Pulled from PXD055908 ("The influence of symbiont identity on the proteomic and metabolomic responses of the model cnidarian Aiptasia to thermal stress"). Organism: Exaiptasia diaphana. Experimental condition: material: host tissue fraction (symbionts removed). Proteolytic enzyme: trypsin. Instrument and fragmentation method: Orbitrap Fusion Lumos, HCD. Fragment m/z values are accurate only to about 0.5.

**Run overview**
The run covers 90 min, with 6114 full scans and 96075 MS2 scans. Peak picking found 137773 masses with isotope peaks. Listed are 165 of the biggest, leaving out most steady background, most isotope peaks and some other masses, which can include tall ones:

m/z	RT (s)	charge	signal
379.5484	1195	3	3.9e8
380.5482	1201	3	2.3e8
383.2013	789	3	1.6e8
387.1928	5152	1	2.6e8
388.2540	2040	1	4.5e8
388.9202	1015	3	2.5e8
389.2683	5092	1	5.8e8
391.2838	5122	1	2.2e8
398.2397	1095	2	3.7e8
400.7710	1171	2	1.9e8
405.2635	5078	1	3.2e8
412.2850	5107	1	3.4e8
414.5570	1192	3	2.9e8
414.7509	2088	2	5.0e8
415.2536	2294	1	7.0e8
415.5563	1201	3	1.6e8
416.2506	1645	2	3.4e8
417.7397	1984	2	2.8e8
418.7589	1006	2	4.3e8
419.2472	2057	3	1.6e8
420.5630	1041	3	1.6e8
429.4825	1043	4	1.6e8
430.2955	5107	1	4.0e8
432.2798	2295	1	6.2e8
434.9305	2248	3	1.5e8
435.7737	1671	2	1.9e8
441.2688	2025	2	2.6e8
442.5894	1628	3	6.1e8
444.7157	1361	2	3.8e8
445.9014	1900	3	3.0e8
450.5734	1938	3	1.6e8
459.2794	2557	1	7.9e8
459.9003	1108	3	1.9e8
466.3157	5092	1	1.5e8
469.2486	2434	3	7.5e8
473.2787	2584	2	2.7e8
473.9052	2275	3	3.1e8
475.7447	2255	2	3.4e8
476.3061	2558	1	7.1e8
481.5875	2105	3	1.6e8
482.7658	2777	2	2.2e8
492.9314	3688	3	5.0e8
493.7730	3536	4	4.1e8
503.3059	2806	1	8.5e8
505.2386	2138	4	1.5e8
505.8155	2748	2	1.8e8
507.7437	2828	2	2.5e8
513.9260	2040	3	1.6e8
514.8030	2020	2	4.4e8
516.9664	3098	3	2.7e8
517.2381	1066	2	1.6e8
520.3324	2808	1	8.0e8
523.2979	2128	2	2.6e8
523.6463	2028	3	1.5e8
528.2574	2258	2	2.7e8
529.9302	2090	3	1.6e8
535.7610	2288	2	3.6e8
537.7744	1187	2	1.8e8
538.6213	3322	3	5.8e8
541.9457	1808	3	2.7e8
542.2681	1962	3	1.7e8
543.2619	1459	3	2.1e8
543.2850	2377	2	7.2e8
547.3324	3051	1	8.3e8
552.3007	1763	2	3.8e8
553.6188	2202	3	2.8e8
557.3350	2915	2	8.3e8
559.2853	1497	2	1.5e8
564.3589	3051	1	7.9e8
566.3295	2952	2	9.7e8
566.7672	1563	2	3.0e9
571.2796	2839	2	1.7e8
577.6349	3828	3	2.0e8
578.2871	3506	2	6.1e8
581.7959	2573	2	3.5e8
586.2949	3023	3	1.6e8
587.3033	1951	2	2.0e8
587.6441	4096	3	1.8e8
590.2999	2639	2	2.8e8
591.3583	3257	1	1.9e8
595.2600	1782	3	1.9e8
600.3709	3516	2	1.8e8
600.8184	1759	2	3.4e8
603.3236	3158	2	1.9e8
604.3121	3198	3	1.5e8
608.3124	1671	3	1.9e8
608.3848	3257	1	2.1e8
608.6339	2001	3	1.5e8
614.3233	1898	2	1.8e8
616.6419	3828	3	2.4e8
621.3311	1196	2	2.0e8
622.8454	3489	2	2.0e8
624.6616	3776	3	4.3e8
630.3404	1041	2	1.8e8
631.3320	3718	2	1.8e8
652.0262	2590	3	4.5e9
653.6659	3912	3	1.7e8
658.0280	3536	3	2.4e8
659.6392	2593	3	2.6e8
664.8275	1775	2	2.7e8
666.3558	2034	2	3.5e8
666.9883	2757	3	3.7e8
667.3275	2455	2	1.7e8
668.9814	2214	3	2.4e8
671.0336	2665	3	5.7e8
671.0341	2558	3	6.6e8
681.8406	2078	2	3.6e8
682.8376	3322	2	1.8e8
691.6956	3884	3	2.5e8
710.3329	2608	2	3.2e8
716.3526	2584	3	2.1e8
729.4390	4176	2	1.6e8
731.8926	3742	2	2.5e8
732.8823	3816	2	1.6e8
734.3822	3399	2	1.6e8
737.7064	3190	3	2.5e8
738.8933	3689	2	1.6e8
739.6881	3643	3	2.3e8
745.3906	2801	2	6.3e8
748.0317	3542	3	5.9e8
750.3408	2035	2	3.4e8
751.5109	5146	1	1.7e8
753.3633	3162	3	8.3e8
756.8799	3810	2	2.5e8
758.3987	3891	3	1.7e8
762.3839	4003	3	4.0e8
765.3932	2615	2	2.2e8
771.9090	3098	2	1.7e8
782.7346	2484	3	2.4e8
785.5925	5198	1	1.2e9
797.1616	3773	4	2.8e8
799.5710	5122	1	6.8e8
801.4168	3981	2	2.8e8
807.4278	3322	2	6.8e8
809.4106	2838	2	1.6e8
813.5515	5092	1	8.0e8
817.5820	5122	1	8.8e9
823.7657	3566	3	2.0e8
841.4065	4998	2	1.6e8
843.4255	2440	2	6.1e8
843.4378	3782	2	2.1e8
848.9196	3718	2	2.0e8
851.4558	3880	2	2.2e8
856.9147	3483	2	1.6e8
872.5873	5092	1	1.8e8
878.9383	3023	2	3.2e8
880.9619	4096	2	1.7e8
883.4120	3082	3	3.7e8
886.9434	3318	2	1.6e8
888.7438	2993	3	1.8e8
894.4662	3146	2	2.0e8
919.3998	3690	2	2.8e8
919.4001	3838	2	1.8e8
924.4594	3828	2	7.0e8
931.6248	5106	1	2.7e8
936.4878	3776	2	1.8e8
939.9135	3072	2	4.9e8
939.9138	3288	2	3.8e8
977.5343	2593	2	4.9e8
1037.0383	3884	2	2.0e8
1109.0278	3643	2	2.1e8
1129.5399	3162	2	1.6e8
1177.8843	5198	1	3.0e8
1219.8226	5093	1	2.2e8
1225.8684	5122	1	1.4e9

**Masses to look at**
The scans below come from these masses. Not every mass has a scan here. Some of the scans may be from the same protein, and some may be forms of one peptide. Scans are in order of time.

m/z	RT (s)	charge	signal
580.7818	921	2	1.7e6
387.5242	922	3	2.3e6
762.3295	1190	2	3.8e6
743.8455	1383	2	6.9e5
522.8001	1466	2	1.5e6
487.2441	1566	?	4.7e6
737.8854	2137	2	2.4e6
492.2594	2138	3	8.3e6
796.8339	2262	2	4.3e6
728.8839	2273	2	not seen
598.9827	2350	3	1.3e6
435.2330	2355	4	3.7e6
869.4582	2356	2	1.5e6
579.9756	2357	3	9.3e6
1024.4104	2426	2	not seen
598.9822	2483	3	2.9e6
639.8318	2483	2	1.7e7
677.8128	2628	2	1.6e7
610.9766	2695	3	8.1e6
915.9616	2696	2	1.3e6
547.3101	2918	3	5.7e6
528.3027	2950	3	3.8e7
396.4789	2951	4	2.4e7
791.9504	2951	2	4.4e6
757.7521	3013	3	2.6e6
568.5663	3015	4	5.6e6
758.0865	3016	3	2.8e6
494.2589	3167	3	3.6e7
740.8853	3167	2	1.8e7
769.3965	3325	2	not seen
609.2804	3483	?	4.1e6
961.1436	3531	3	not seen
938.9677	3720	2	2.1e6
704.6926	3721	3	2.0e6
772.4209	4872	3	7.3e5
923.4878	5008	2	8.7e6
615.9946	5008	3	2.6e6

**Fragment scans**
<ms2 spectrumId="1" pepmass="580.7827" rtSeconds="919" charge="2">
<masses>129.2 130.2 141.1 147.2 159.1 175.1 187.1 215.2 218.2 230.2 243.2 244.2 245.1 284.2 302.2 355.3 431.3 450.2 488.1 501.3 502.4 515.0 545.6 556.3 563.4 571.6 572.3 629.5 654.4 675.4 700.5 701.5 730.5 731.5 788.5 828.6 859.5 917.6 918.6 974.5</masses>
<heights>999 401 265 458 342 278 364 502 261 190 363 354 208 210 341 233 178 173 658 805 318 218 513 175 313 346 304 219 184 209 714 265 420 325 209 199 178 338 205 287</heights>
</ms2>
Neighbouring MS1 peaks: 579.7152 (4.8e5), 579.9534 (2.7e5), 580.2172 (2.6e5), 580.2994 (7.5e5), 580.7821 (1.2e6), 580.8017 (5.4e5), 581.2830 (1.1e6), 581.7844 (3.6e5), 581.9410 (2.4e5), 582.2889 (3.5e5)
Annotated peaks: 147.2 y1, 218.2 y2, 501.3 y4, 629.5 y5, 730.5 y6, 859.5 y7, 974.5 y8, 488.1 y8++, 545.6 y9++, 187.1 b2, 302.2 b3, 431.3 b4, 129.2 y1-H2O, 284.2 b3-H2O, 571.6 precursor-H2O++, 502.4 y4 13C
Best hit: ADDETKPWAK
ID confidence: 0.99
Protein: Uncharacterized protein (A0A913XY70)

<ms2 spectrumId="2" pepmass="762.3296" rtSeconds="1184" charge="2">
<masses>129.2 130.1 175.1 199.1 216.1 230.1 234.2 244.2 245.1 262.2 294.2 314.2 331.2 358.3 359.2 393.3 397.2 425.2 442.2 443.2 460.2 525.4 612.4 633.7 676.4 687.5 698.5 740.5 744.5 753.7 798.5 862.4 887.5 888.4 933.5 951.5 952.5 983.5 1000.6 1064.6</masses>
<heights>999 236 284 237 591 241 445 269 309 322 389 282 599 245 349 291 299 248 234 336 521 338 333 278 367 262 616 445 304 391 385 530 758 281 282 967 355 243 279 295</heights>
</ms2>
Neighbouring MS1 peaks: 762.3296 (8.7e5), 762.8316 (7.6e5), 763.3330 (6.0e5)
Annotated peaks: 294.2 y2, 393.3 y3, 951.5 y8, 1064.6 y9, 216.1 b2, 331.2 b3, 460.2 b4, 887.5 b8, 129.2 y1-H2O, 933.5 y8-H2O, 199.1 b2-NH3, 314.2 b3-NH3, 442.2 b4-H2O, 443.2 b4-NH3, 753.7 precursor-H2O++, 888.4 b8 13C, 952.5 y8 13C
Best hit: TNDEIAENDEVM(ox)K
ID confidence: 0.99
Protein: Uncharacterized protein (A0A913XY70)

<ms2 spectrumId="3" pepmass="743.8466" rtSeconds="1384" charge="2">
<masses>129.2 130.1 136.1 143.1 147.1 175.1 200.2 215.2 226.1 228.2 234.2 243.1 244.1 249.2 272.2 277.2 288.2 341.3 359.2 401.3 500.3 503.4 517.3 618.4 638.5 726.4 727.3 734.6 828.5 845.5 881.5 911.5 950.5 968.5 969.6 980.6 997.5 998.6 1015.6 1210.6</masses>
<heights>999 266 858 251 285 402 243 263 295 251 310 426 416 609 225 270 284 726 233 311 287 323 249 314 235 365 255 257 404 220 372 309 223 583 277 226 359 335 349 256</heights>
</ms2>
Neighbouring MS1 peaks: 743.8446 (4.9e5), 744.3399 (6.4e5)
Annotated peaks: 147.1 y1, 234.2 y2, 881.5 y8, 968.5 y9, 1210.6 y11, 277.2 b2, 129.2 y1-H2O, 950.5 y9-H2O, 249.2 a2, 969.6 y9 13C
Best hit: YLNQSGC(cam)TTLDSK
ID confidence: 0.90
Protein: Myosin motor domain-containing protein (A0A913Y8S5)

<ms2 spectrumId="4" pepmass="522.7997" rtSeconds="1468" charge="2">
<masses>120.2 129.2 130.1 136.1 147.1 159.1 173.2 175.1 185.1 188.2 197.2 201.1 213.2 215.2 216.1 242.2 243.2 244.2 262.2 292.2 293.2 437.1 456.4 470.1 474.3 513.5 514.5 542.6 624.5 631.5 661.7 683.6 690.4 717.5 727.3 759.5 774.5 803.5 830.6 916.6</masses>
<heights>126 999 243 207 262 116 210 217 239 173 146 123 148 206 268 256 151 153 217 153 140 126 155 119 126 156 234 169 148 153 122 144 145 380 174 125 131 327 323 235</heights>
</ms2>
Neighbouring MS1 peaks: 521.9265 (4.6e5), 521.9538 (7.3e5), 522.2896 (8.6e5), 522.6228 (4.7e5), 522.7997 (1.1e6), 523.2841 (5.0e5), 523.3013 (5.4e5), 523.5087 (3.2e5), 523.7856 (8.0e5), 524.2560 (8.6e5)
Annotated peaks: 147.1 y1, 262.2 y2, 690.4 y6, 803.5 y7, 916.6 y8, 242.2 b2, 129.2 y1-H2O
Best hit: KLIDDVVDK
ID confidence: 0.99
Protein: Uncharacterized protein (A0A913XY70)

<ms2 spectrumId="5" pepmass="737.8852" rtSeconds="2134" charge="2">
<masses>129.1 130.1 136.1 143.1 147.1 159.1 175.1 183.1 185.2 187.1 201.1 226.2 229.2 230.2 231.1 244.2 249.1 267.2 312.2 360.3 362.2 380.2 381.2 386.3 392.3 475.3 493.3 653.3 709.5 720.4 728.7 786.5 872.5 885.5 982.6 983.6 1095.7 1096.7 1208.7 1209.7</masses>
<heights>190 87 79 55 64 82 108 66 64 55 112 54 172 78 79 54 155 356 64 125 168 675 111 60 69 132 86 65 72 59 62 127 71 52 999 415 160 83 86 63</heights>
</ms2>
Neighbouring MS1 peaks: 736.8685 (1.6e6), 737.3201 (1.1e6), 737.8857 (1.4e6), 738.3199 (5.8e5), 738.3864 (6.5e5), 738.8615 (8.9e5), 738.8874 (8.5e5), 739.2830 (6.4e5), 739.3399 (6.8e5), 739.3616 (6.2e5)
Annotated peaks: 175.1 y1, 360.3 y3, 982.6 y9, 1095.7 y10, 1208.7 y11, 267.2 b2, 380.2 b3, 493.3 b4, 229.2 y2-NH3, 249.1 b2-H2O, 362.2 b3-H2O, 475.3 b4-H2O or y4, 786.5 b7 or y7, 381.2 b3 13C, 983.6 y9 13C, 1096.7 y10 13C, 1209.7 y11 13C
Best hit: EHLIPVPVDDNAR
ID confidence: 0.99
Protein: Uncharacterized protein (A0A913XY70)

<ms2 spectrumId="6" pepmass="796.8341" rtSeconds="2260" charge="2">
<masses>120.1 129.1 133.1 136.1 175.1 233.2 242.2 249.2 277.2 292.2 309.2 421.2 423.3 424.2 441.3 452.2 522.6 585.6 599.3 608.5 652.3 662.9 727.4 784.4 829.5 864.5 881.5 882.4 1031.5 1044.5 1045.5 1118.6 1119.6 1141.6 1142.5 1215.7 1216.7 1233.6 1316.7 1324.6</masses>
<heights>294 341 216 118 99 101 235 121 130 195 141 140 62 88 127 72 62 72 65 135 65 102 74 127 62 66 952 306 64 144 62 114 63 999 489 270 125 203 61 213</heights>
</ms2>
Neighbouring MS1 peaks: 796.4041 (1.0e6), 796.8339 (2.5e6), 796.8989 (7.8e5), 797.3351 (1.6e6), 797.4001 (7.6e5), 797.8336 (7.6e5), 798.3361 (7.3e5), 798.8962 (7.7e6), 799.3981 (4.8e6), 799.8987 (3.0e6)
Annotated peaks: 175.1 y1, 599.3 y4, 727.4 y6, 784.4 y7, 881.5 y8, 441.3 y8++, 1044.5 y9, 1141.6 y10, 292.2 b3, 452.2 b4, 652.3 y5-H2O, 864.5 y8-NH3, 424.2 a4, 120.1 immonium F, 136.1 immonium Y, 882.4 y8 13C, 1045.5 y9 13C, 1142.5 y10 13C
Best hit: SGFC(cam)PYPGGATC(cam)YR
ID confidence: 0.99
Protein: Uncharacterized protein (A0A913XY70)

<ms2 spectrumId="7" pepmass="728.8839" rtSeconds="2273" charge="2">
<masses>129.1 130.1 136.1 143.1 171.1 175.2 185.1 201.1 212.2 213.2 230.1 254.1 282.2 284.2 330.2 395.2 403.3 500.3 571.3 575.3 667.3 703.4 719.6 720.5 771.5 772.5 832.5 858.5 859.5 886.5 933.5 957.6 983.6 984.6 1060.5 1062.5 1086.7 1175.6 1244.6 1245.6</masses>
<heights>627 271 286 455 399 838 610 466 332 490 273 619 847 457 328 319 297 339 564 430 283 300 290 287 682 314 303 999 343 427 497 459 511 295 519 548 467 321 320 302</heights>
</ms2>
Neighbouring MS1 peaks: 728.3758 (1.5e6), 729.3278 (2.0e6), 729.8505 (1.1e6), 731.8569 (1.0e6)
Annotated peaks: 175.2 y1, 771.5 y7, 858.5 y8, 957.6 y9, 1086.7 y10, 171.1 b2, 500.3 b5, 143.1 a2, 571.3 a6, 772.5 y7 13C, 859.5 y8 13C
Best hit: AVAEEVSPEGITVR
ID confidence: 0.90
Protein: Tudor domain-containing protein (A0A913YY22)

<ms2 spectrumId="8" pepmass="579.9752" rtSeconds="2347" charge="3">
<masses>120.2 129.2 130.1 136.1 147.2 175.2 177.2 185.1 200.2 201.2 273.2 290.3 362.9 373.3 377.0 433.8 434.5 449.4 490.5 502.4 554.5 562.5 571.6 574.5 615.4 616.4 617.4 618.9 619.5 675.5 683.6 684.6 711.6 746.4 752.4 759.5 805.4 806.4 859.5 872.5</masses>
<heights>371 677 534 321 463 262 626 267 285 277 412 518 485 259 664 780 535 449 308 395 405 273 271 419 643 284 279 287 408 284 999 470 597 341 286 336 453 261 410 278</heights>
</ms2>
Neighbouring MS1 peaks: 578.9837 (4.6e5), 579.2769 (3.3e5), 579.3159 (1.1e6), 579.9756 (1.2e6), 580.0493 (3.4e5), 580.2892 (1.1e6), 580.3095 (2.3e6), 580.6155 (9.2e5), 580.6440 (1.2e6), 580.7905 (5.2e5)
Annotated peaks: 147.2 y1, 373.3 y3, 502.4 y4, 759.5 y6, 872.5 y7, 562.5 y9++, 615.4 b5, 752.4 b6, 377.0 b6++, 433.8 b7++, 490.5 b8++, 554.5 b9++, 129.2 y1-H2O, 618.9 b10++ or y10++, 683.6 y11++ or b11++, 616.4 b5 13C
Best hit: TRDELHNIQEELIK
ID confidence: 0.99
Protein: Uncharacterized protein (A0A913XY70)

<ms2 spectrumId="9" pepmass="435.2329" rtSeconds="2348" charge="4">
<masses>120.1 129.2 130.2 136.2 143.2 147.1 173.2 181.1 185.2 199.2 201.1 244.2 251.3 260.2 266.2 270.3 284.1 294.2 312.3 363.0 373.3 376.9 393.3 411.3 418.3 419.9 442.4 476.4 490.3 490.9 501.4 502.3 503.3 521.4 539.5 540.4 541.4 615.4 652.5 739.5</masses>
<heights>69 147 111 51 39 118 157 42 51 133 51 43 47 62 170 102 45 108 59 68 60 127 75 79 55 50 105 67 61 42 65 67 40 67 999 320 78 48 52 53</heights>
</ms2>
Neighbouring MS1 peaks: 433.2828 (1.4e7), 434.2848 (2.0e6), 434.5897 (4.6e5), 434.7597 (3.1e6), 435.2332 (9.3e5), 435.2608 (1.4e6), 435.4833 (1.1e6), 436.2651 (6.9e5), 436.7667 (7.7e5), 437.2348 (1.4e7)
The same neutral mass as scan 8, in a different charge state and at about the same time. Shared peaks include scan 8's b5, b6++, b8++ and y1.
Annotated peaks: 147.1 y1, 260.2 y2, 615.4 b5, 376.9 b6++, 490.3 b8++, 129.2 y1-H2O
Best hit: TRDELHNIQEELIK
ID confidence: 0.99
Protein: Uncharacterized protein (A0A913XY70)

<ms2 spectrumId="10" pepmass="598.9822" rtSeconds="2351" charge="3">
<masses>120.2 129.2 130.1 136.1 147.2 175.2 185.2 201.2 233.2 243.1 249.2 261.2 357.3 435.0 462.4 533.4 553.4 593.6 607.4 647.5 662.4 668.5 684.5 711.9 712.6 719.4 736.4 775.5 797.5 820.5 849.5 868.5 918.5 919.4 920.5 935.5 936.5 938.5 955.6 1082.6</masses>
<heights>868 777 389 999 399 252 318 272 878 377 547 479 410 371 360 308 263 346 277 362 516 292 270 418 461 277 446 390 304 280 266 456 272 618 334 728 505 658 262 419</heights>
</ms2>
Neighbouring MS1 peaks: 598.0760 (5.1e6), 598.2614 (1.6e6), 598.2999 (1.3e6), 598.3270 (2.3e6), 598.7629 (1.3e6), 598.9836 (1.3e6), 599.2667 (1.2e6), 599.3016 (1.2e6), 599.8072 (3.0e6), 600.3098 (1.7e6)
Annotated peaks: nothing assigned
Best hit: unidentified

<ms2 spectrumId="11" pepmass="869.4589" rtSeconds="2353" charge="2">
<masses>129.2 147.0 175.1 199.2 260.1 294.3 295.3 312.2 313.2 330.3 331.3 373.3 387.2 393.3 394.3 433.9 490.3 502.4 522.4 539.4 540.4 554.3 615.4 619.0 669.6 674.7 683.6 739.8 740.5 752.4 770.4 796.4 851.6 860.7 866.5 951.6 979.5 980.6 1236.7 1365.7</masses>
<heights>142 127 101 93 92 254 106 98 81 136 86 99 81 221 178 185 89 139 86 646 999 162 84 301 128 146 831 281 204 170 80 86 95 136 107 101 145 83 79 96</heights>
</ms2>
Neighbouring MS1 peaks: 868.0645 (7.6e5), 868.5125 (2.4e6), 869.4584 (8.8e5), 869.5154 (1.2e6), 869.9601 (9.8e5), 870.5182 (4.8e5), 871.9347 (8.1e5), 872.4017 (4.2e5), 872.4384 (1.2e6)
The same neutral mass as scan 8, at another charge and at about the same time. Shared peaks include scan 8's b5, b6, b7++, b8++, b9++, y1 and y4.
Annotated peaks: 147.0 y1, 260.1 y2, 502.4 y4, 615.4 b5, 752.4 b6, 866.5 b7, 433.9 b7++, 979.5 b8, 490.3 b8++, 554.3 b9++, 796.4 b13++, 129.2 y1-H2O, 373.3 y3 or b3, 619.0 y10++ or b10++, 683.6 y11++ or b11++, 1365.7 b11 or y11, 860.7 precursor-H2O++, 980.6 b8 13C
Best hit: TRDELHNIQEELIK
ID confidence: 0.98
Protein: Uncharacterized protein (A0A913XY70)

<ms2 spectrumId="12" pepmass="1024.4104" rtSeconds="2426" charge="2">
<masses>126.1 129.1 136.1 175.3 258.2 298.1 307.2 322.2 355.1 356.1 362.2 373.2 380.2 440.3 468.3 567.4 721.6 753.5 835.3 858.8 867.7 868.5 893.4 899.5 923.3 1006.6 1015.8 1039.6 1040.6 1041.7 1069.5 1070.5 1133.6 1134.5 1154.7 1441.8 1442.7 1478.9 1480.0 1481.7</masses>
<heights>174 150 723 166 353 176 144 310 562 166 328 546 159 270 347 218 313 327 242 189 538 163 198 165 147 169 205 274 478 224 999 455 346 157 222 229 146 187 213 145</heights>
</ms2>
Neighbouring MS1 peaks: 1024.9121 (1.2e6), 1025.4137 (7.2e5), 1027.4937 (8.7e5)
Annotated peaks: 175.3 y1, 322.2 y2, 899.5 y7, 1133.6 y9, 567.4 y9++, 753.5 y12++, 835.3 y13++, 380.2 b3, 362.2 b3-H2O, 1015.8 precursor-H2O++, 136.1 immonium Y, 1134.5 y9 13C
Best hit: ESYYPC(cam)DPHFVTDDM(ox)R
ID confidence: 0.90
Protein: Uncharacterized protein (A0A913XY70)

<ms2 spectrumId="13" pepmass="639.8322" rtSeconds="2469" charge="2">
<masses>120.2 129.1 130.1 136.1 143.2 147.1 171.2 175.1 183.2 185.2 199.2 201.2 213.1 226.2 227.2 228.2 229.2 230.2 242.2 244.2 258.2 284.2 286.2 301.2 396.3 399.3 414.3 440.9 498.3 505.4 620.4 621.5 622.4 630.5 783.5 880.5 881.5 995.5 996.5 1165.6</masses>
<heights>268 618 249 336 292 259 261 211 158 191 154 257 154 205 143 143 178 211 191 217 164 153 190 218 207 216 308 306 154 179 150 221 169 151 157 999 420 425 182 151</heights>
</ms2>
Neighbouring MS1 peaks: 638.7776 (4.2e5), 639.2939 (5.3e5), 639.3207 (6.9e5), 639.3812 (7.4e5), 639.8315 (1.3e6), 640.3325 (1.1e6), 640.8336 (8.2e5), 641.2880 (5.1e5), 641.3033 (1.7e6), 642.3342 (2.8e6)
Annotated peaks: 147.1 y1, 505.4 y5, 620.4 y6, 783.5 y7, 880.5 y8, 440.9 y8++, 995.5 y9, 498.3 y9++, 1165.6 y11, 171.2 b2, 284.2 b3, 399.3 b4, 129.1 y1-H2O, 229.2 y2-NH3, 286.2 y3-NH3, 143.2 a2, 136.1 immonium Y, 881.5 y8 13C, 996.5 y9 13C
Best hit: LGIDPYDTTGVK
ID confidence: 0.99
Protein: Uncharacterized protein (A0A913XY70)

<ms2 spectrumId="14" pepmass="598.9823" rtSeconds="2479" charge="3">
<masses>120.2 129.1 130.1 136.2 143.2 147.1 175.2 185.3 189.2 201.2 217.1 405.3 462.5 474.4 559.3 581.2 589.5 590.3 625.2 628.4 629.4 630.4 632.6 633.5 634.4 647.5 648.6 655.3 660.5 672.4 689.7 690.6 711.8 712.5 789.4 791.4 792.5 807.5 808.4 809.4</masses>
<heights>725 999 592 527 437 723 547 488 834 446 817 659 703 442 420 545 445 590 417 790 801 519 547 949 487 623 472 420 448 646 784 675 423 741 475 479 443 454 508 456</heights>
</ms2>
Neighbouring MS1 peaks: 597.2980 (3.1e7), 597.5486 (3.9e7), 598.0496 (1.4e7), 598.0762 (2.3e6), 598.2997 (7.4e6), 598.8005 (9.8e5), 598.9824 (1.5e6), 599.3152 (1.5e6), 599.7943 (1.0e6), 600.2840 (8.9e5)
Compared with scan 8, the neutral mass is about 57.02 Da heavier. The peaks in common include that scan's y1. Moved by the same mass, divided by the ion's charge: that scan's b5 to 672.4, b6++ to 405.3, b7++ to 462.5.
Annotated peaks: 147.1 y1, 559.3 b4, 672.4 b5, 405.3 b6++, 462.5 b7++, 647.5 b10++, 711.8 b11++, 129.1 y1-H2O
Best hit: (cam)-TRDELHNIQEELIK
ID confidence: 0.75
Protein: Uncharacterized protein (A0A913XY70), if the peptide is right

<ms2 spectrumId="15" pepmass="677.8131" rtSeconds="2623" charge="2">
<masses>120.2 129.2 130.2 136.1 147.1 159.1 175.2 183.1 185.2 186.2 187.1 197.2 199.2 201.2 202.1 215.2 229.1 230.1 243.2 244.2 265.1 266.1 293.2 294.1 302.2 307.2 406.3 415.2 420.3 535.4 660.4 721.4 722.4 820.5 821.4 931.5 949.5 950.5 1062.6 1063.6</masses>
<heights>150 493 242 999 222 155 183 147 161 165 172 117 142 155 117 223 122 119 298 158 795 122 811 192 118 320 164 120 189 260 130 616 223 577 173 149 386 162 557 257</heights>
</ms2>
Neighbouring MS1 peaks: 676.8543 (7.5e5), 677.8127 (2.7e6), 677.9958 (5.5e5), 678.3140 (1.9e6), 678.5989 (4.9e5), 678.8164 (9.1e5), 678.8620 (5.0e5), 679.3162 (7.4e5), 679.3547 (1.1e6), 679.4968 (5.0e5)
Annotated peaks: 147.1 y1, 307.2 y2, 420.3 y3, 721.4 y6, 820.5 y7, 949.5 y8, 1062.6 y9, 293.2 b2, 406.3 b3, 129.2 y1-H2O, 931.5 y8-H2O, 265.1 a2, 535.4 y4 or b4, 722.4 y6 13C, 821.4 y7 13C, 950.5 y8 13C, 1063.6 y9 13C
Best hit: YELEVGEDLC(cam)K
ID confidence: 0.99
Protein: Uncharacterized protein (A0A913XY70)

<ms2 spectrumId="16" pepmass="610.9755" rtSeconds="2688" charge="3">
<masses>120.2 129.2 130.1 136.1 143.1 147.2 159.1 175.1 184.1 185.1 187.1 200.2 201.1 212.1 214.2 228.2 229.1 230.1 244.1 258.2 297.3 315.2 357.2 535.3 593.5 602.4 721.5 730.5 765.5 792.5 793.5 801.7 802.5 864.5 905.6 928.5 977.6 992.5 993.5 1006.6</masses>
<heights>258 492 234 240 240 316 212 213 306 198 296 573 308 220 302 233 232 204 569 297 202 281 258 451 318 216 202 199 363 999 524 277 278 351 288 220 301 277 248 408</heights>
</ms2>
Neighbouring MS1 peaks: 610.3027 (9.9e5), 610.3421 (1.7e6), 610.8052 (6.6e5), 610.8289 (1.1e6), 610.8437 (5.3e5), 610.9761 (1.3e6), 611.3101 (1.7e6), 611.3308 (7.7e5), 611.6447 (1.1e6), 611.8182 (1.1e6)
Annotated peaks: 147.2 y1, 593.5 y5, 297.3 y5++, 730.5 y6, 801.7 y7, 535.3 y15+++, 129.2 y1-H2O, 212.1 b2-NH3, 120.2 immonium F
Best hit: NNPC(cam)SLAATTAHVSLFK
ID confidence: 0.90
Protein: Uncharacterized protein (A0A913XY70)

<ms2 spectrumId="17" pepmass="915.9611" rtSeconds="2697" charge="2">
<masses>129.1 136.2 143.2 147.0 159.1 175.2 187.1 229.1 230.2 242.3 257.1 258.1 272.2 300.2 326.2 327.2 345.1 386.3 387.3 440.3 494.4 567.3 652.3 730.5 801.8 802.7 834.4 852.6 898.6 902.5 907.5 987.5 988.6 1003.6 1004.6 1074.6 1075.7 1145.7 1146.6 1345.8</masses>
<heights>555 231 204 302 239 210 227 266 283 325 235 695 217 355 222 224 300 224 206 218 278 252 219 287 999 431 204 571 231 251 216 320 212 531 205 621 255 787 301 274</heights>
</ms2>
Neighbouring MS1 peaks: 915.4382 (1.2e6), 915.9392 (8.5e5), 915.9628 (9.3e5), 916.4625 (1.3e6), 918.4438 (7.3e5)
Annotated peaks: 147.0 y1, 494.4 y4, 730.5 y6, 902.5 y8, 1003.6 y9, 1074.6 y10, 1145.7 y11, 1345.8 y13, 801.8 y15++, 229.1 b2, 326.2 b3, 129.1 y1-H2O, 1004.6 y9 13C, 1075.7 y10 13C, 1146.6 y11 13C
Best hit: NNPC(cam)SLAATTAHVSLFK
ID confidence: 0.99
Protein: Uncharacterized protein (A0A913XY70)

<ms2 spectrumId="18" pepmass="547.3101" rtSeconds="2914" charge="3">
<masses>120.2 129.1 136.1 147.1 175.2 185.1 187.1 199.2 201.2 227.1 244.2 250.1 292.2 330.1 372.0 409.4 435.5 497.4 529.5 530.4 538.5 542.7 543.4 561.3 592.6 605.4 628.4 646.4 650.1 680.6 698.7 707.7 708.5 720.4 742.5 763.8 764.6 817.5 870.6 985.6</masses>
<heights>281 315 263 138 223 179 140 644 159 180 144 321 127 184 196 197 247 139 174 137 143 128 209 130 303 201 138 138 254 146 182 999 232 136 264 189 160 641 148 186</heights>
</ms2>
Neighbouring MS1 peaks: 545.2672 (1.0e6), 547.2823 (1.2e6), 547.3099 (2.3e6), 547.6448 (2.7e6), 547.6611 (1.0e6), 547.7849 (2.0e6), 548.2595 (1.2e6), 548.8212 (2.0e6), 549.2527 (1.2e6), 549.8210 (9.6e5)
Annotated peaks: 175.2 y1, 742.5 y5, 372.0 y5++, 870.6 y6, 985.6 y7, 592.6 y9++, 650.1 y10++, 707.7 y11++, 763.8 y12++, 227.1 b2, 199.2 a2, 120.2 immonium F
Best hit: LIDDVVDKH(cam)ILFR
ID confidence: 0.50
Protein: Uncharacterized protein (A0A913XY70), if the peptide is right

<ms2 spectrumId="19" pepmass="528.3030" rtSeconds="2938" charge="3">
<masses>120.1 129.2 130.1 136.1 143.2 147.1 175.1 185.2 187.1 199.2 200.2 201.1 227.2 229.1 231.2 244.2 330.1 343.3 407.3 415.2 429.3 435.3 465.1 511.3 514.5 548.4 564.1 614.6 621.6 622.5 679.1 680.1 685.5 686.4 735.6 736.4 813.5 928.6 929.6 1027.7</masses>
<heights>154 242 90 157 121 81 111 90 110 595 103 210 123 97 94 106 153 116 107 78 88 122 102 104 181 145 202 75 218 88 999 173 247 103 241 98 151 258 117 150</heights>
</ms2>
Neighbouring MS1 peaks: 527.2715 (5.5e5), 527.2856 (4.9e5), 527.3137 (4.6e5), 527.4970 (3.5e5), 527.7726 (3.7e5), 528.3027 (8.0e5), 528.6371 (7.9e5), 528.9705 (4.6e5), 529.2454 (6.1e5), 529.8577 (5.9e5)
Annotated peaks: 175.1 y1, 435.3 y3, 548.4 y4, 685.5 y5, 813.5 y6, 407.3 y6++, 928.6 y7, 465.1 y7++, 1027.7 y8, 514.5 y8++, 564.1 y9++, 621.6 y10++, 679.1 y11++, 735.6 y12++, 227.2 b2, 199.2 a2, 429.3 a4, 343.3 y5++ or y8+++, 120.1 immonium F, 686.4 y5 13C, 929.6 y7 13C
Best hit: LIDDVVDKHILFR
ID confidence: 0.99
Protein: Uncharacterized protein (A0A913XY70)

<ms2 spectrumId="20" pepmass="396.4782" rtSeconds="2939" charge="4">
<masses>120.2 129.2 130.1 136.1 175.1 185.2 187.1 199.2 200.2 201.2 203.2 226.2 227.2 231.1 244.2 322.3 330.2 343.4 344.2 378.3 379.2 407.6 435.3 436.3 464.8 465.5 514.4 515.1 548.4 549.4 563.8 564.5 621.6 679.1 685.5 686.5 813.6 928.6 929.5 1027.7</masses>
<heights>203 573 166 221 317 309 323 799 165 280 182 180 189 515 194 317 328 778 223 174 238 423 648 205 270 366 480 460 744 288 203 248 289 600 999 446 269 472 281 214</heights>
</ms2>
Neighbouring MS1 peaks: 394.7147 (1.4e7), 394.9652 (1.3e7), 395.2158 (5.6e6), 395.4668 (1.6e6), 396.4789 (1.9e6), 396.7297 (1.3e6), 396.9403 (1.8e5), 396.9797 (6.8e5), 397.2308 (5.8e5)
The same neutral mass as scan 19, in a different charge state and at about the same time. The peaks in common include scan 19's y6++, y7, y7++, y8, y8++, y9++, y10++ and y11++.
Annotated peaks: 175.1 y1, 322.3 y2, 435.3 y3, 548.4 y4, 685.5 y5, 813.6 y6, 407.6 y6++, 928.6 y7, 464.8 y7++, 1027.7 y8, 514.4 y8++, 563.8 y9++, 621.6 y10++, 679.1 y11++, 227.2 b2, 199.2 a2, 343.4 y8+++ or y5++, 120.2 immonium F, 436.3 y3 13C, 549.4 y4 13C, 686.5 y5 13C, 929.5 y7 13C
Best hit: LIDDVVDKHILFR
ID confidence: 0.99
Protein: Uncharacterized protein (A0A913XY70)

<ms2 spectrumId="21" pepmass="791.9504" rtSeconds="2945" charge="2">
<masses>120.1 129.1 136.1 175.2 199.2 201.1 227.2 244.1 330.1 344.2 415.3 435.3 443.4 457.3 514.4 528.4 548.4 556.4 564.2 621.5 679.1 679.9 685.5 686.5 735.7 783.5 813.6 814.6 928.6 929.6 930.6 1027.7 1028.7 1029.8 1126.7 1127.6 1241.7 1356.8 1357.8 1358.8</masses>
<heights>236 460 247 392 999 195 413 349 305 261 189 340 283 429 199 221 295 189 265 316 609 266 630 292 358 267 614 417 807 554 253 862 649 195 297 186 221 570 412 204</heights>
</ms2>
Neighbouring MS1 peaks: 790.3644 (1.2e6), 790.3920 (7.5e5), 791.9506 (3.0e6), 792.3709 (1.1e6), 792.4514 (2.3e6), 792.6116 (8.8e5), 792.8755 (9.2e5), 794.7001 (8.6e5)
Same neutral mass as scan 19, at another charge and at about the same time. Shared peaks include that scan's y6, y7, y8, y8++, y9++, y10++, y11++ and y12++.
Annotated peaks: 175.2 y1, 435.3 y3, 548.4 y4, 685.5 y5, 813.6 y6, 928.6 y7, 1027.7 y8, 514.4 y8++, 1126.7 y9, 564.2 y9++, 1241.7 y10, 621.5 y10++, 1356.8 y11, 679.1 y11++, 735.7 y12++, 227.2 b2, 457.3 b4, 556.4 b5, 199.2 a2, 528.4 a5, 120.1 immonium F, 686.5 y5 13C, 814.6 y6 13C, 929.6 y7 13C, 1028.7 y8 13C, 1127.6 y9 13C, 1357.8 y11 13C
Best hit: LIDDVVDKHILFR
ID confidence: 0.99
Protein: Uncharacterized protein (A0A913XY70)

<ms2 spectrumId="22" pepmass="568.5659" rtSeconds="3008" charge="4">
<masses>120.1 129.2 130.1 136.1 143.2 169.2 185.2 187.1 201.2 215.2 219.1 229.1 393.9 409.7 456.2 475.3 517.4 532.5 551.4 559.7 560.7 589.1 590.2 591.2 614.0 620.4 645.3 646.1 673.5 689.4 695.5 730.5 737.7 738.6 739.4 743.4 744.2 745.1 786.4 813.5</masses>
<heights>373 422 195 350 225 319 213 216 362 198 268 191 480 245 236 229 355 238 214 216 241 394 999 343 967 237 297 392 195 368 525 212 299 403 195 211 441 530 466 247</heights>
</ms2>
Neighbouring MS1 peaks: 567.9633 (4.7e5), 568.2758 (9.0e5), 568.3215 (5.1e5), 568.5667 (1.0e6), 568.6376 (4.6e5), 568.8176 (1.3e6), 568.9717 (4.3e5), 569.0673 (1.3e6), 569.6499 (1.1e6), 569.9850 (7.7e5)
Annotated peaks: 475.3 y4, 590.2 y5, 689.4 y6, 786.4 y7, 393.9 y7++, 673.5 y12++, 129.2 b2, 456.2 b5, 532.5 b11++, 589.1 b12++, 645.3 b13++, 743.4 b15++, 591.2 y5 13C
Best hit: GATILGVGKEHLIPVPVDDNAR
ID confidence: 0.99
Protein: Uncharacterized protein (A0A913XY70)

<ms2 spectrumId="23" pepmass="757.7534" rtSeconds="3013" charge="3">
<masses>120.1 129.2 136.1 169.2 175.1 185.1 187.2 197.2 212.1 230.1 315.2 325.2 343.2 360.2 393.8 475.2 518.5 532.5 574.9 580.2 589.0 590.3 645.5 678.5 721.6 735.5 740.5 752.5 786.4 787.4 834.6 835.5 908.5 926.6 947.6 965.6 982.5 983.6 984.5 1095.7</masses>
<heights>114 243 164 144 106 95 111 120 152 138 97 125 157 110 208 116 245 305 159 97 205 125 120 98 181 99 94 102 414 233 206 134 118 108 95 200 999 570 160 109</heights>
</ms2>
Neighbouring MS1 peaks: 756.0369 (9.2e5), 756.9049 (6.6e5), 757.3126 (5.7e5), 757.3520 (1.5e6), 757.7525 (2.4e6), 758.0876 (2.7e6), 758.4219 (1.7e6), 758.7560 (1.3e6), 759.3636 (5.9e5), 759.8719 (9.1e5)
The same neutral mass as scan 22, at another charge and at about the same time. The peaks in common include scan 22's b2, b11++, b12++, b13++, y4, y5, y7 and y7++.
Annotated peaks: 175.1 y1, 360.2 y3, 475.2 y4, 590.3 y5, 786.4 y7, 393.8 y7++, 982.5 y9, 1095.7 y10, 129.2 b2, 230.1 b3, 343.2 b4, 926.6 b10, 532.5 b11++, 589.0 b12++, 645.5 b13++, 212.1 b3-H2O, 325.2 b4-H2O, 947.6 b19-H2O++, 315.2 a4, 908.5 y17++ or b10-H2O, 787.4 y7 13C, 983.6 y9 13C
Best hit: GATILGVGKEHLIPVPVDDNAR
ID confidence: 0.99
Protein: Uncharacterized protein (A0A913XY70)

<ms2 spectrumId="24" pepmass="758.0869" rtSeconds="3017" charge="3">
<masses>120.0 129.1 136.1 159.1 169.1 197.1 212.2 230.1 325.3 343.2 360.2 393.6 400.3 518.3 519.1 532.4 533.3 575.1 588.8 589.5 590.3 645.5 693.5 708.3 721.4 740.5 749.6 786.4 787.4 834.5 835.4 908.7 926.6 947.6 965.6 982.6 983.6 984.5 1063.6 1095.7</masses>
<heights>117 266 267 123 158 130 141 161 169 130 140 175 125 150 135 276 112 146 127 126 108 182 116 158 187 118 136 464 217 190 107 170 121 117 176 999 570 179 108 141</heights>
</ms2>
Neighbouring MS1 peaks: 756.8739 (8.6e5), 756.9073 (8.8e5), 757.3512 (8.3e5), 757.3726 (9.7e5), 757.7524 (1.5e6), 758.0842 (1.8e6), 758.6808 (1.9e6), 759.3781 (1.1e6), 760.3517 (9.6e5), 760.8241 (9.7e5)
Annotated peaks: 360.2 y3, 590.3 y5, 786.4 y7, 982.6 y9, 1095.7 y10, 908.7 y17++, 129.1 b2, 230.1 b3, 343.2 b4, 926.6 b10, 1063.6 b11, 532.4 b11++, 588.8 b12++, 645.5 b13++, 212.2 b3-H2O, 325.3 b4-H2O, 947.6 b19-H2O++, 787.4 y7 13C, 983.6 y9 13C
Best hit: GATILGVGKEHLIPVPVDDNAR selected as M+1
ID confidence: 0.99
Protein: Uncharacterized protein (A0A913XY70)

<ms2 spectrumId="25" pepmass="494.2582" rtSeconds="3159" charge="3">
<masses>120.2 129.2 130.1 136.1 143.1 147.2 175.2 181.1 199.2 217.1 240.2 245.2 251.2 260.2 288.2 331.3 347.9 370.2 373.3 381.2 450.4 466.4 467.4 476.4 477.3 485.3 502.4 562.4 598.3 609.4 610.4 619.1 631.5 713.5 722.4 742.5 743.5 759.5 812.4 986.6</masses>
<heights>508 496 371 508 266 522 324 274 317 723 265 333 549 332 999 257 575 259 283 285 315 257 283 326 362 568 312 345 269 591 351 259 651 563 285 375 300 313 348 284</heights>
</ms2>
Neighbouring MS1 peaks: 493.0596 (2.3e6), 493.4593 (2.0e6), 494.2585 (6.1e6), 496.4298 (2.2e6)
Against scan 11, the neutral mass is about 257.15 Da lighter. Recurring here: that scan's y1, y2 and y4. Shifted by that mass: that scan's b7 to 609.4 (b5 here), b8 to 722.4 (b6 here).
Annotated peaks: 147.2 y1, 260.2 y2, 373.3 y3, 502.4 y4, 631.5 y5, 759.5 y6, 986.6 y8, 562.4 y9++, 619.1 y10++, 245.2 b2, 609.4 b5, 722.4 b6, 129.2 y1-H2O, 477.3 b4-H2O, 217.1 a2, 467.4 a4
Best hit: DELHNIQEELIK
ID confidence: 0.99
Protein: Uncharacterized protein (A0A913XY70)

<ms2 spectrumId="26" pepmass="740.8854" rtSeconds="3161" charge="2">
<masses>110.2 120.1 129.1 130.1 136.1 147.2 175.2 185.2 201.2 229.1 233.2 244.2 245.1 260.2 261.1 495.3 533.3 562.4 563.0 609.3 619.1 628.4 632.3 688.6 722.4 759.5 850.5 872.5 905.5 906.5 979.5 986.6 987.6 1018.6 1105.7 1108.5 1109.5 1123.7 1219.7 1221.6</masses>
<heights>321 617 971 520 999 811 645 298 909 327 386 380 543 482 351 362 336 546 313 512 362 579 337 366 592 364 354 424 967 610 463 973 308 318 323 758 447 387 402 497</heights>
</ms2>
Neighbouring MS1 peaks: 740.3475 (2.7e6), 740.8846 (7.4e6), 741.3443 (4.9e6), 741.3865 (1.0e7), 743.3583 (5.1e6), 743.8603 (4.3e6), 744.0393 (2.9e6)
Same neutral mass as scan 25, in a different charge state and at about the same time. The peaks in common include scan 25's b5, b6, y1, y2, y6, y8, y9++ and y10++.
Annotated peaks: 147.2 y1, 260.2 y2, 759.5 y6, 872.5 y7, 986.6 y8, 1123.7 y9, 562.4 y9++, 619.1 y10++, 245.1 b2, 495.3 b4, 609.3 b5, 722.4 b6, 850.5 b7, 979.5 b8, 1108.5 b9, 1221.6 b10, 129.1 y1-H2O, 110.2 immonium H, 987.6 y8 13C, 1109.5 b9 13C
Best hit: DELHNIQEELIK
ID confidence: 0.99
Protein: Uncharacterized protein (A0A913XY70)

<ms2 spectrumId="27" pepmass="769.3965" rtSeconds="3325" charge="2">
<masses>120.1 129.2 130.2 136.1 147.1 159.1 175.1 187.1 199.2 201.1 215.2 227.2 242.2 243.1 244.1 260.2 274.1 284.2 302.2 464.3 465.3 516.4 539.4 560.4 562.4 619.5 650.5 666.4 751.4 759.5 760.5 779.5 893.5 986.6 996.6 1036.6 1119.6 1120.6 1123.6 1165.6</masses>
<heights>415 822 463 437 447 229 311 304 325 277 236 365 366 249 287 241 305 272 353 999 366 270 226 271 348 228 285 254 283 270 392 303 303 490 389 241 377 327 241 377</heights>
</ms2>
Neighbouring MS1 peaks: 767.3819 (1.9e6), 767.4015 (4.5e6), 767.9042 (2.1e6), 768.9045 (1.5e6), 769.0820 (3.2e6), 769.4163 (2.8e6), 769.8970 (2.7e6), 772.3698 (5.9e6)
Annotated peaks: 147.1 y1, 260.2 y2, 759.5 y6, 986.6 y8, 1123.6 y9, 562.4 y9++, 302.2 b2, 666.4 b5, 779.5 b6, 1036.6 b8, 1165.6 b9, 129.2 y1-H2O, 242.2 y2-H2O, 284.2 b2-H2O, 274.1 a2, 751.4 a6, 760.5 precursor-H2O++
Best hit: DE(cam)LHNIQEELIK
ID confidence: 0.35
Runners-up: (cam)-DELHNIQEELIK (prob. 0.25); D(cam)ELHNIQEELIK (prob. 0.20)
Protein: Uncharacterized protein (A0A913XY70), if the peptide is right

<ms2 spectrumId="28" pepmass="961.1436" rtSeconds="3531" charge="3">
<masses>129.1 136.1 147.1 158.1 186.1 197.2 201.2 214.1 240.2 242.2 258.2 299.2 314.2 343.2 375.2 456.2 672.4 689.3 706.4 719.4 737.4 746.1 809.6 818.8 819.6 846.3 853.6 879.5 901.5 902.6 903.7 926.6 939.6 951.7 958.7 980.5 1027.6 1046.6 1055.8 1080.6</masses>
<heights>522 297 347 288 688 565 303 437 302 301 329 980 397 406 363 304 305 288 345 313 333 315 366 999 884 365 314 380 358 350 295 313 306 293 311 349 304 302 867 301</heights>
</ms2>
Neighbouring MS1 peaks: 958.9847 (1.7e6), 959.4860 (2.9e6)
Annotated peaks: 147.1 y1, 375.2 y3, 719.4 y7, 1080.6 y10, 818.8 y15++, 1055.8 y20++, 186.1 b2, 299.2 b3, 901.5 b17++, 129.1 y1-H2O, 158.1 a2
Best hit: NAILC(cam)SIGTVTDPNAHHDFVTSGVLDK
ID confidence: 0.90
Protein: Uncharacterized protein (A0A913XY70)

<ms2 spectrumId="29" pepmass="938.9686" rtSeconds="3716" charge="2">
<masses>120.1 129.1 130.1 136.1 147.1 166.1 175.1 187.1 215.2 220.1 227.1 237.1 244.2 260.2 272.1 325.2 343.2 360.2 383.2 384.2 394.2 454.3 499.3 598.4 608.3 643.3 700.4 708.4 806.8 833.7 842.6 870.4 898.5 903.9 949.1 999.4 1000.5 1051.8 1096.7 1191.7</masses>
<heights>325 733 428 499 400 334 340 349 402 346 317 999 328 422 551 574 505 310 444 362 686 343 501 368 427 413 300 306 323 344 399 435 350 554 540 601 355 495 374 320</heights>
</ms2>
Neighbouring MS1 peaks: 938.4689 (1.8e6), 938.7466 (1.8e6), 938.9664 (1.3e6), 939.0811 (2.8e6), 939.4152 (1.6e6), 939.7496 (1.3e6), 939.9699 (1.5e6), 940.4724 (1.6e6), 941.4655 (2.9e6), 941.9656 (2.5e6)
Annotated peaks: 147.1 y1, 260.2 y2, 708.4 y5, 1191.7 y10, 237.1 b2, 499.3 b4, 598.4 b5, 129.1 y1-H2O, 120.1 immonium F, 136.1 immonium Y
Best hit: VHFDVSPVDGDYWVIK selected as M+1
ID confidence: 0.99
Protein: Lipocalin/cytosolic fatty-acid binding domain-containing protein (A0A913X606)

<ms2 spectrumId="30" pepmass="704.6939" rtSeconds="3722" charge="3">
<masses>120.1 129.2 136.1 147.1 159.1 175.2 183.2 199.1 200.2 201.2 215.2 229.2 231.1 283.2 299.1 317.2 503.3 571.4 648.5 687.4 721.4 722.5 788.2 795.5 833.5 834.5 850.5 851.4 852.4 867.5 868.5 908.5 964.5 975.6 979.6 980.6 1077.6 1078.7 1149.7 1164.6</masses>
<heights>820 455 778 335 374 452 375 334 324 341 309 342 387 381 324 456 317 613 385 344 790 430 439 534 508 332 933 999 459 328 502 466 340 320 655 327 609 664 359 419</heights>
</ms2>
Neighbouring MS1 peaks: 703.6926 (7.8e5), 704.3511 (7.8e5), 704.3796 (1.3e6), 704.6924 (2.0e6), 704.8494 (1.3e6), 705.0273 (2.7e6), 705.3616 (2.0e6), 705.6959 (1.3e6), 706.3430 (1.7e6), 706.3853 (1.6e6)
Annotated peaks: 175.2 y1, 317.2 y3, 503.3 y4, 721.4 y6, 850.5 y7, 1077.6 y9, 129.2 b2, 851.4 b10, 1149.7 b13, 159.1 immonium W, 722.5 y6 13C, 852.4 b10 13C
Best hit: AGGHLVTGGTLANIESMWAAR
ID confidence: 0.99
Protein: Uncharacterized protein (A0A913XY70)

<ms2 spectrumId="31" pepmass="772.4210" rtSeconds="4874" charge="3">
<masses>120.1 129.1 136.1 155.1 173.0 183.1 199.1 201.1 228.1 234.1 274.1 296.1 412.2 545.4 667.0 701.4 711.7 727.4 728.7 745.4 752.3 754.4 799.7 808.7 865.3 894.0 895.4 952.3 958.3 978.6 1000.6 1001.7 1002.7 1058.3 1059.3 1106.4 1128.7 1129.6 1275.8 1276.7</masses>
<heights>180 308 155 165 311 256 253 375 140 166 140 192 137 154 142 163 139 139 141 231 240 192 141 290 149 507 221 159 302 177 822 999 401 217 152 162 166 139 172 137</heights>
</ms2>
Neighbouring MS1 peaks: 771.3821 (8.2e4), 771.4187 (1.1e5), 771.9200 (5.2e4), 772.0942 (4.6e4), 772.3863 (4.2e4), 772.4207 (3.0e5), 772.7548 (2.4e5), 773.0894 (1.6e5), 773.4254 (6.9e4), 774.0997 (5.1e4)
Annotated peaks: 234.1 y2, 1000.6 y9, 1128.7 y10, 1275.8 y11, 752.3 y13++, 808.7 y14++, 865.3 y15++, 894.0 y16++, 958.3 y17++, 1001.7 y18++, 1058.3 y19++, 201.1 b2, 129.1 y1-H2O, 701.4 y6-H2O, 183.1 b2-H2O, 173.0 a2, 296.1 y5++ or b3-H2O, 120.1 immonium F, 1129.6 y10 13C, 1276.7 y11 13C
Best hit: EALSEGLLNLFKPAIQELDSK
ID confidence: 0.99
Protein: Biogenesis of lysosome-related organelles complex 1 subunit 7 (A0A913XVD8)

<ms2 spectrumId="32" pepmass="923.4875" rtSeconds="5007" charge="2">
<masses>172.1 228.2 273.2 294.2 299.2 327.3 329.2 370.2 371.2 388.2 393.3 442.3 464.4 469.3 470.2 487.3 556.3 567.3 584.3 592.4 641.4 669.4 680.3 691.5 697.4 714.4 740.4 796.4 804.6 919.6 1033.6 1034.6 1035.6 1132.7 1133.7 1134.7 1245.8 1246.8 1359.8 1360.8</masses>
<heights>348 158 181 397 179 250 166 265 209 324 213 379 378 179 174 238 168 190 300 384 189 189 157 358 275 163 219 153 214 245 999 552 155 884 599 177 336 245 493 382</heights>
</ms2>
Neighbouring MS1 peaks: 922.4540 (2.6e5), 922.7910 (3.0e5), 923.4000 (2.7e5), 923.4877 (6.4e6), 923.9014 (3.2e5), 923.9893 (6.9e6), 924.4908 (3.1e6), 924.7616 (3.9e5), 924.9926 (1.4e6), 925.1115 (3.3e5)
Annotated peaks: 294.2 y2, 393.3 y3, 464.4 y4, 592.4 y5, 691.5 y6, 804.6 y7, 919.6 y8, 1033.6 y9, 1132.7 y10, 1245.8 y11, 1359.8 y12, 680.3 y12++, 172.1 b2, 273.2 b3, 388.2 b4, 487.3 b5, 714.4 b7, 370.2 b4-H2O, 469.3 b5-H2O, 584.3 b6-NH3, 697.4 b7-NH3, 796.4 b8-NH3, 1034.6 y9 13C, 1133.7 y10 13C, 1246.8 y11 13C, 1360.8 y12 13C
Best hit: GNTDVNLVNDIVQAVFK
ID confidence: 0.99
Protein: Uncharacterized protein (A0A913XY70)

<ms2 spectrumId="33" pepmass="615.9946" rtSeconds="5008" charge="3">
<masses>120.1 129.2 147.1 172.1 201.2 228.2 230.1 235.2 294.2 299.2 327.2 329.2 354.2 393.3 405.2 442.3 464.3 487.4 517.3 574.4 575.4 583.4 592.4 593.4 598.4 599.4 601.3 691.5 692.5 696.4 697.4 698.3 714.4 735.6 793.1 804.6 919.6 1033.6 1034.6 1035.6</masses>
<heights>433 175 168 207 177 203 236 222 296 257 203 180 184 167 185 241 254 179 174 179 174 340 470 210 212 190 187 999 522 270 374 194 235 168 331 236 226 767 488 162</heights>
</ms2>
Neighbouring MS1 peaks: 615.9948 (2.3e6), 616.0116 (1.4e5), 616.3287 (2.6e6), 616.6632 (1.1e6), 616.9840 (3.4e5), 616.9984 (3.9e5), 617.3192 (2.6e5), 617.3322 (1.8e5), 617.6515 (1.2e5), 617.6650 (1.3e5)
Same neutral mass as scan 32, at another charge and at about the same time. The peaks in common include scan 32's y2, y3, y4, y5, y6, y7, y8 and y9.
Annotated peaks: 147.1 y1, 294.2 y2, 393.3 y3, 464.3 y4, 592.4 y5, 691.5 y6, 804.6 y7, 919.6 y8, 1033.6 y9, 517.3 y9++, 172.1 b2, 487.4 b5, 601.3 b6, 714.4 b7, 129.2 y1-H2O, 574.4 y5-H2O, 696.4 b7-H2O, 697.4 b7-NH3, 120.1 immonium F, 593.4 y5 13C, 692.5 y6 13C, 698.3 b7-NH3 13C, 1034.6 y9 13C
Best hit: GNTDVNLVNDIVQAVFK
ID confidence: 0.99
Protein: Uncharacterized protein (A0A913XY70)

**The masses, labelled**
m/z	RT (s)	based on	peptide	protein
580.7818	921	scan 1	ADDETKPWAK	Uncharacterized protein (A0A913XY70)
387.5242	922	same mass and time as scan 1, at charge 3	ADDETKPWAK	Uncharacterized protein (A0A913XY70)
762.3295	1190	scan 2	TNDEIAENDEVM(ox)K	Uncharacterized protein (A0A913XY70)
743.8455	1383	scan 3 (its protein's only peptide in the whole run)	YLNQSGC(cam)TTLDSK	Myosin motor domain-containing protein (A0A913Y8S5) (rests on one peptide)
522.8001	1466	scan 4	KLIDDVVDK	Uncharacterized protein (A0A913XY70)
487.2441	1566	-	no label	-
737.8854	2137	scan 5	EHLIPVPVDDNAR	Uncharacterized protein (A0A913XY70)
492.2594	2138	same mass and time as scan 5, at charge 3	EHLIPVPVDDNAR	Uncharacterized protein (A0A913XY70)
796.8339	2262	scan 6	SGFC(cam)PYPGGATC(cam)YR	Uncharacterized protein (A0A913XY70)
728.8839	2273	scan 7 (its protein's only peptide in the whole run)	AVAEEVSPEGITVR	Tudor domain-containing protein (A0A913YY22) (rests on one peptide)
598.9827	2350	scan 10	no label	-
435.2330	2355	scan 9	TRDELHNIQEELIK	Uncharacterized protein (A0A913XY70)
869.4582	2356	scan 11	TRDELHNIQEELIK	Uncharacterized protein (A0A913XY70)
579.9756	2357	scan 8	TRDELHNIQEELIK	Uncharacterized protein (A0A913XY70)
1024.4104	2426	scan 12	ESYYPC(cam)DPHFVTDDM(ox)R	Uncharacterized protein (A0A913XY70)
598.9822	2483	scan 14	(cam)-TRDELHNIQEELIK (uncertain)	Uncharacterized protein (A0A913XY70), if the peptide is right
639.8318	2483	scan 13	LGIDPYDTTGVK	Uncharacterized protein (A0A913XY70)
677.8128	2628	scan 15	YELEVGEDLC(cam)K	Uncharacterized protein (A0A913XY70)
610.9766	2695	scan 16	NNPC(cam)SLAATTAHVSLFK	Uncharacterized protein (A0A913XY70)
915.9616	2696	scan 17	NNPC(cam)SLAATTAHVSLFK	Uncharacterized protein (A0A913XY70)
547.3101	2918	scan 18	LIDDVVDKH(cam)ILFR (uncertain)	Uncharacterized protein (A0A913XY70), if the peptide is right
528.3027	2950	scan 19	LIDDVVDKHILFR	Uncharacterized protein (A0A913XY70)
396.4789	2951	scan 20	LIDDVVDKHILFR	Uncharacterized protein (A0A913XY70)
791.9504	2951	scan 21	LIDDVVDKHILFR	Uncharacterized protein (A0A913XY70)
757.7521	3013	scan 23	GATILGVGKEHLIPVPVDDNAR	Uncharacterized protein (A0A913XY70)
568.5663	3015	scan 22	GATILGVGKEHLIPVPVDDNAR	Uncharacterized protein (A0A913XY70)
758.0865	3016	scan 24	GATILGVGKEHLIPVPVDDNAR selected as M+1	Uncharacterized protein (A0A913XY70)
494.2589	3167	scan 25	DELHNIQEELIK	Uncharacterized protein (A0A913XY70)
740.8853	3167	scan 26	DELHNIQEELIK	Uncharacterized protein (A0A913XY70)
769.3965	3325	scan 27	DE(cam)LHNIQEELIK (only a guess)	Uncharacterized protein (A0A913XY70), if the peptide is right
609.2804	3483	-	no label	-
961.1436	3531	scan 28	NAILC(cam)SIGTVTDPNAHHDFVTSGVLDK	Uncharacterized protein (A0A913XY70)
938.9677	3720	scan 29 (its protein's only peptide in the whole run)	VHFDVSPVDGDYWVIK selected as M+1	Lipocalin/cytosolic fatty-acid binding domain-containing protein (A0A913X606) (rests on one peptide)
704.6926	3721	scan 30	AGGHLVTGGTLANIESMWAAR	Uncharacterized protein (A0A913XY70)
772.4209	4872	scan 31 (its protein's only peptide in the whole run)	EALSEGLLNLFKPAIQELDSK	Biogenesis of lysosome-related organelles complex 1 subunit 7 (A0A913XVD8) (rests on one peptide)
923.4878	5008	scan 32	GNTDVNLVNDIVQAVFK	Uncharacterized protein (A0A913XY70)
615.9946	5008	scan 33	GNTDVNLVNDIVQAVFK	Uncharacterized protein (A0A913XY70)

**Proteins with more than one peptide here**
- Scans 1, 2, 4, 5, 6, 8, 9, 11, 12, 13, 15, 16, 17, 19, 20, 21, 22, 23, 24, 25, 26, 28, 30, 32 and 33: 16 peptides of Uncharacterized protein (A0A913XY70). These scans cover residues 24-33, 51-80, 92-105, 152-162, 171-191, 289-327, 445-458, 569-581, 601-617, 656-667 and 693-719 of its 814 residues. Scans 14, 18 and 27 may belong here too.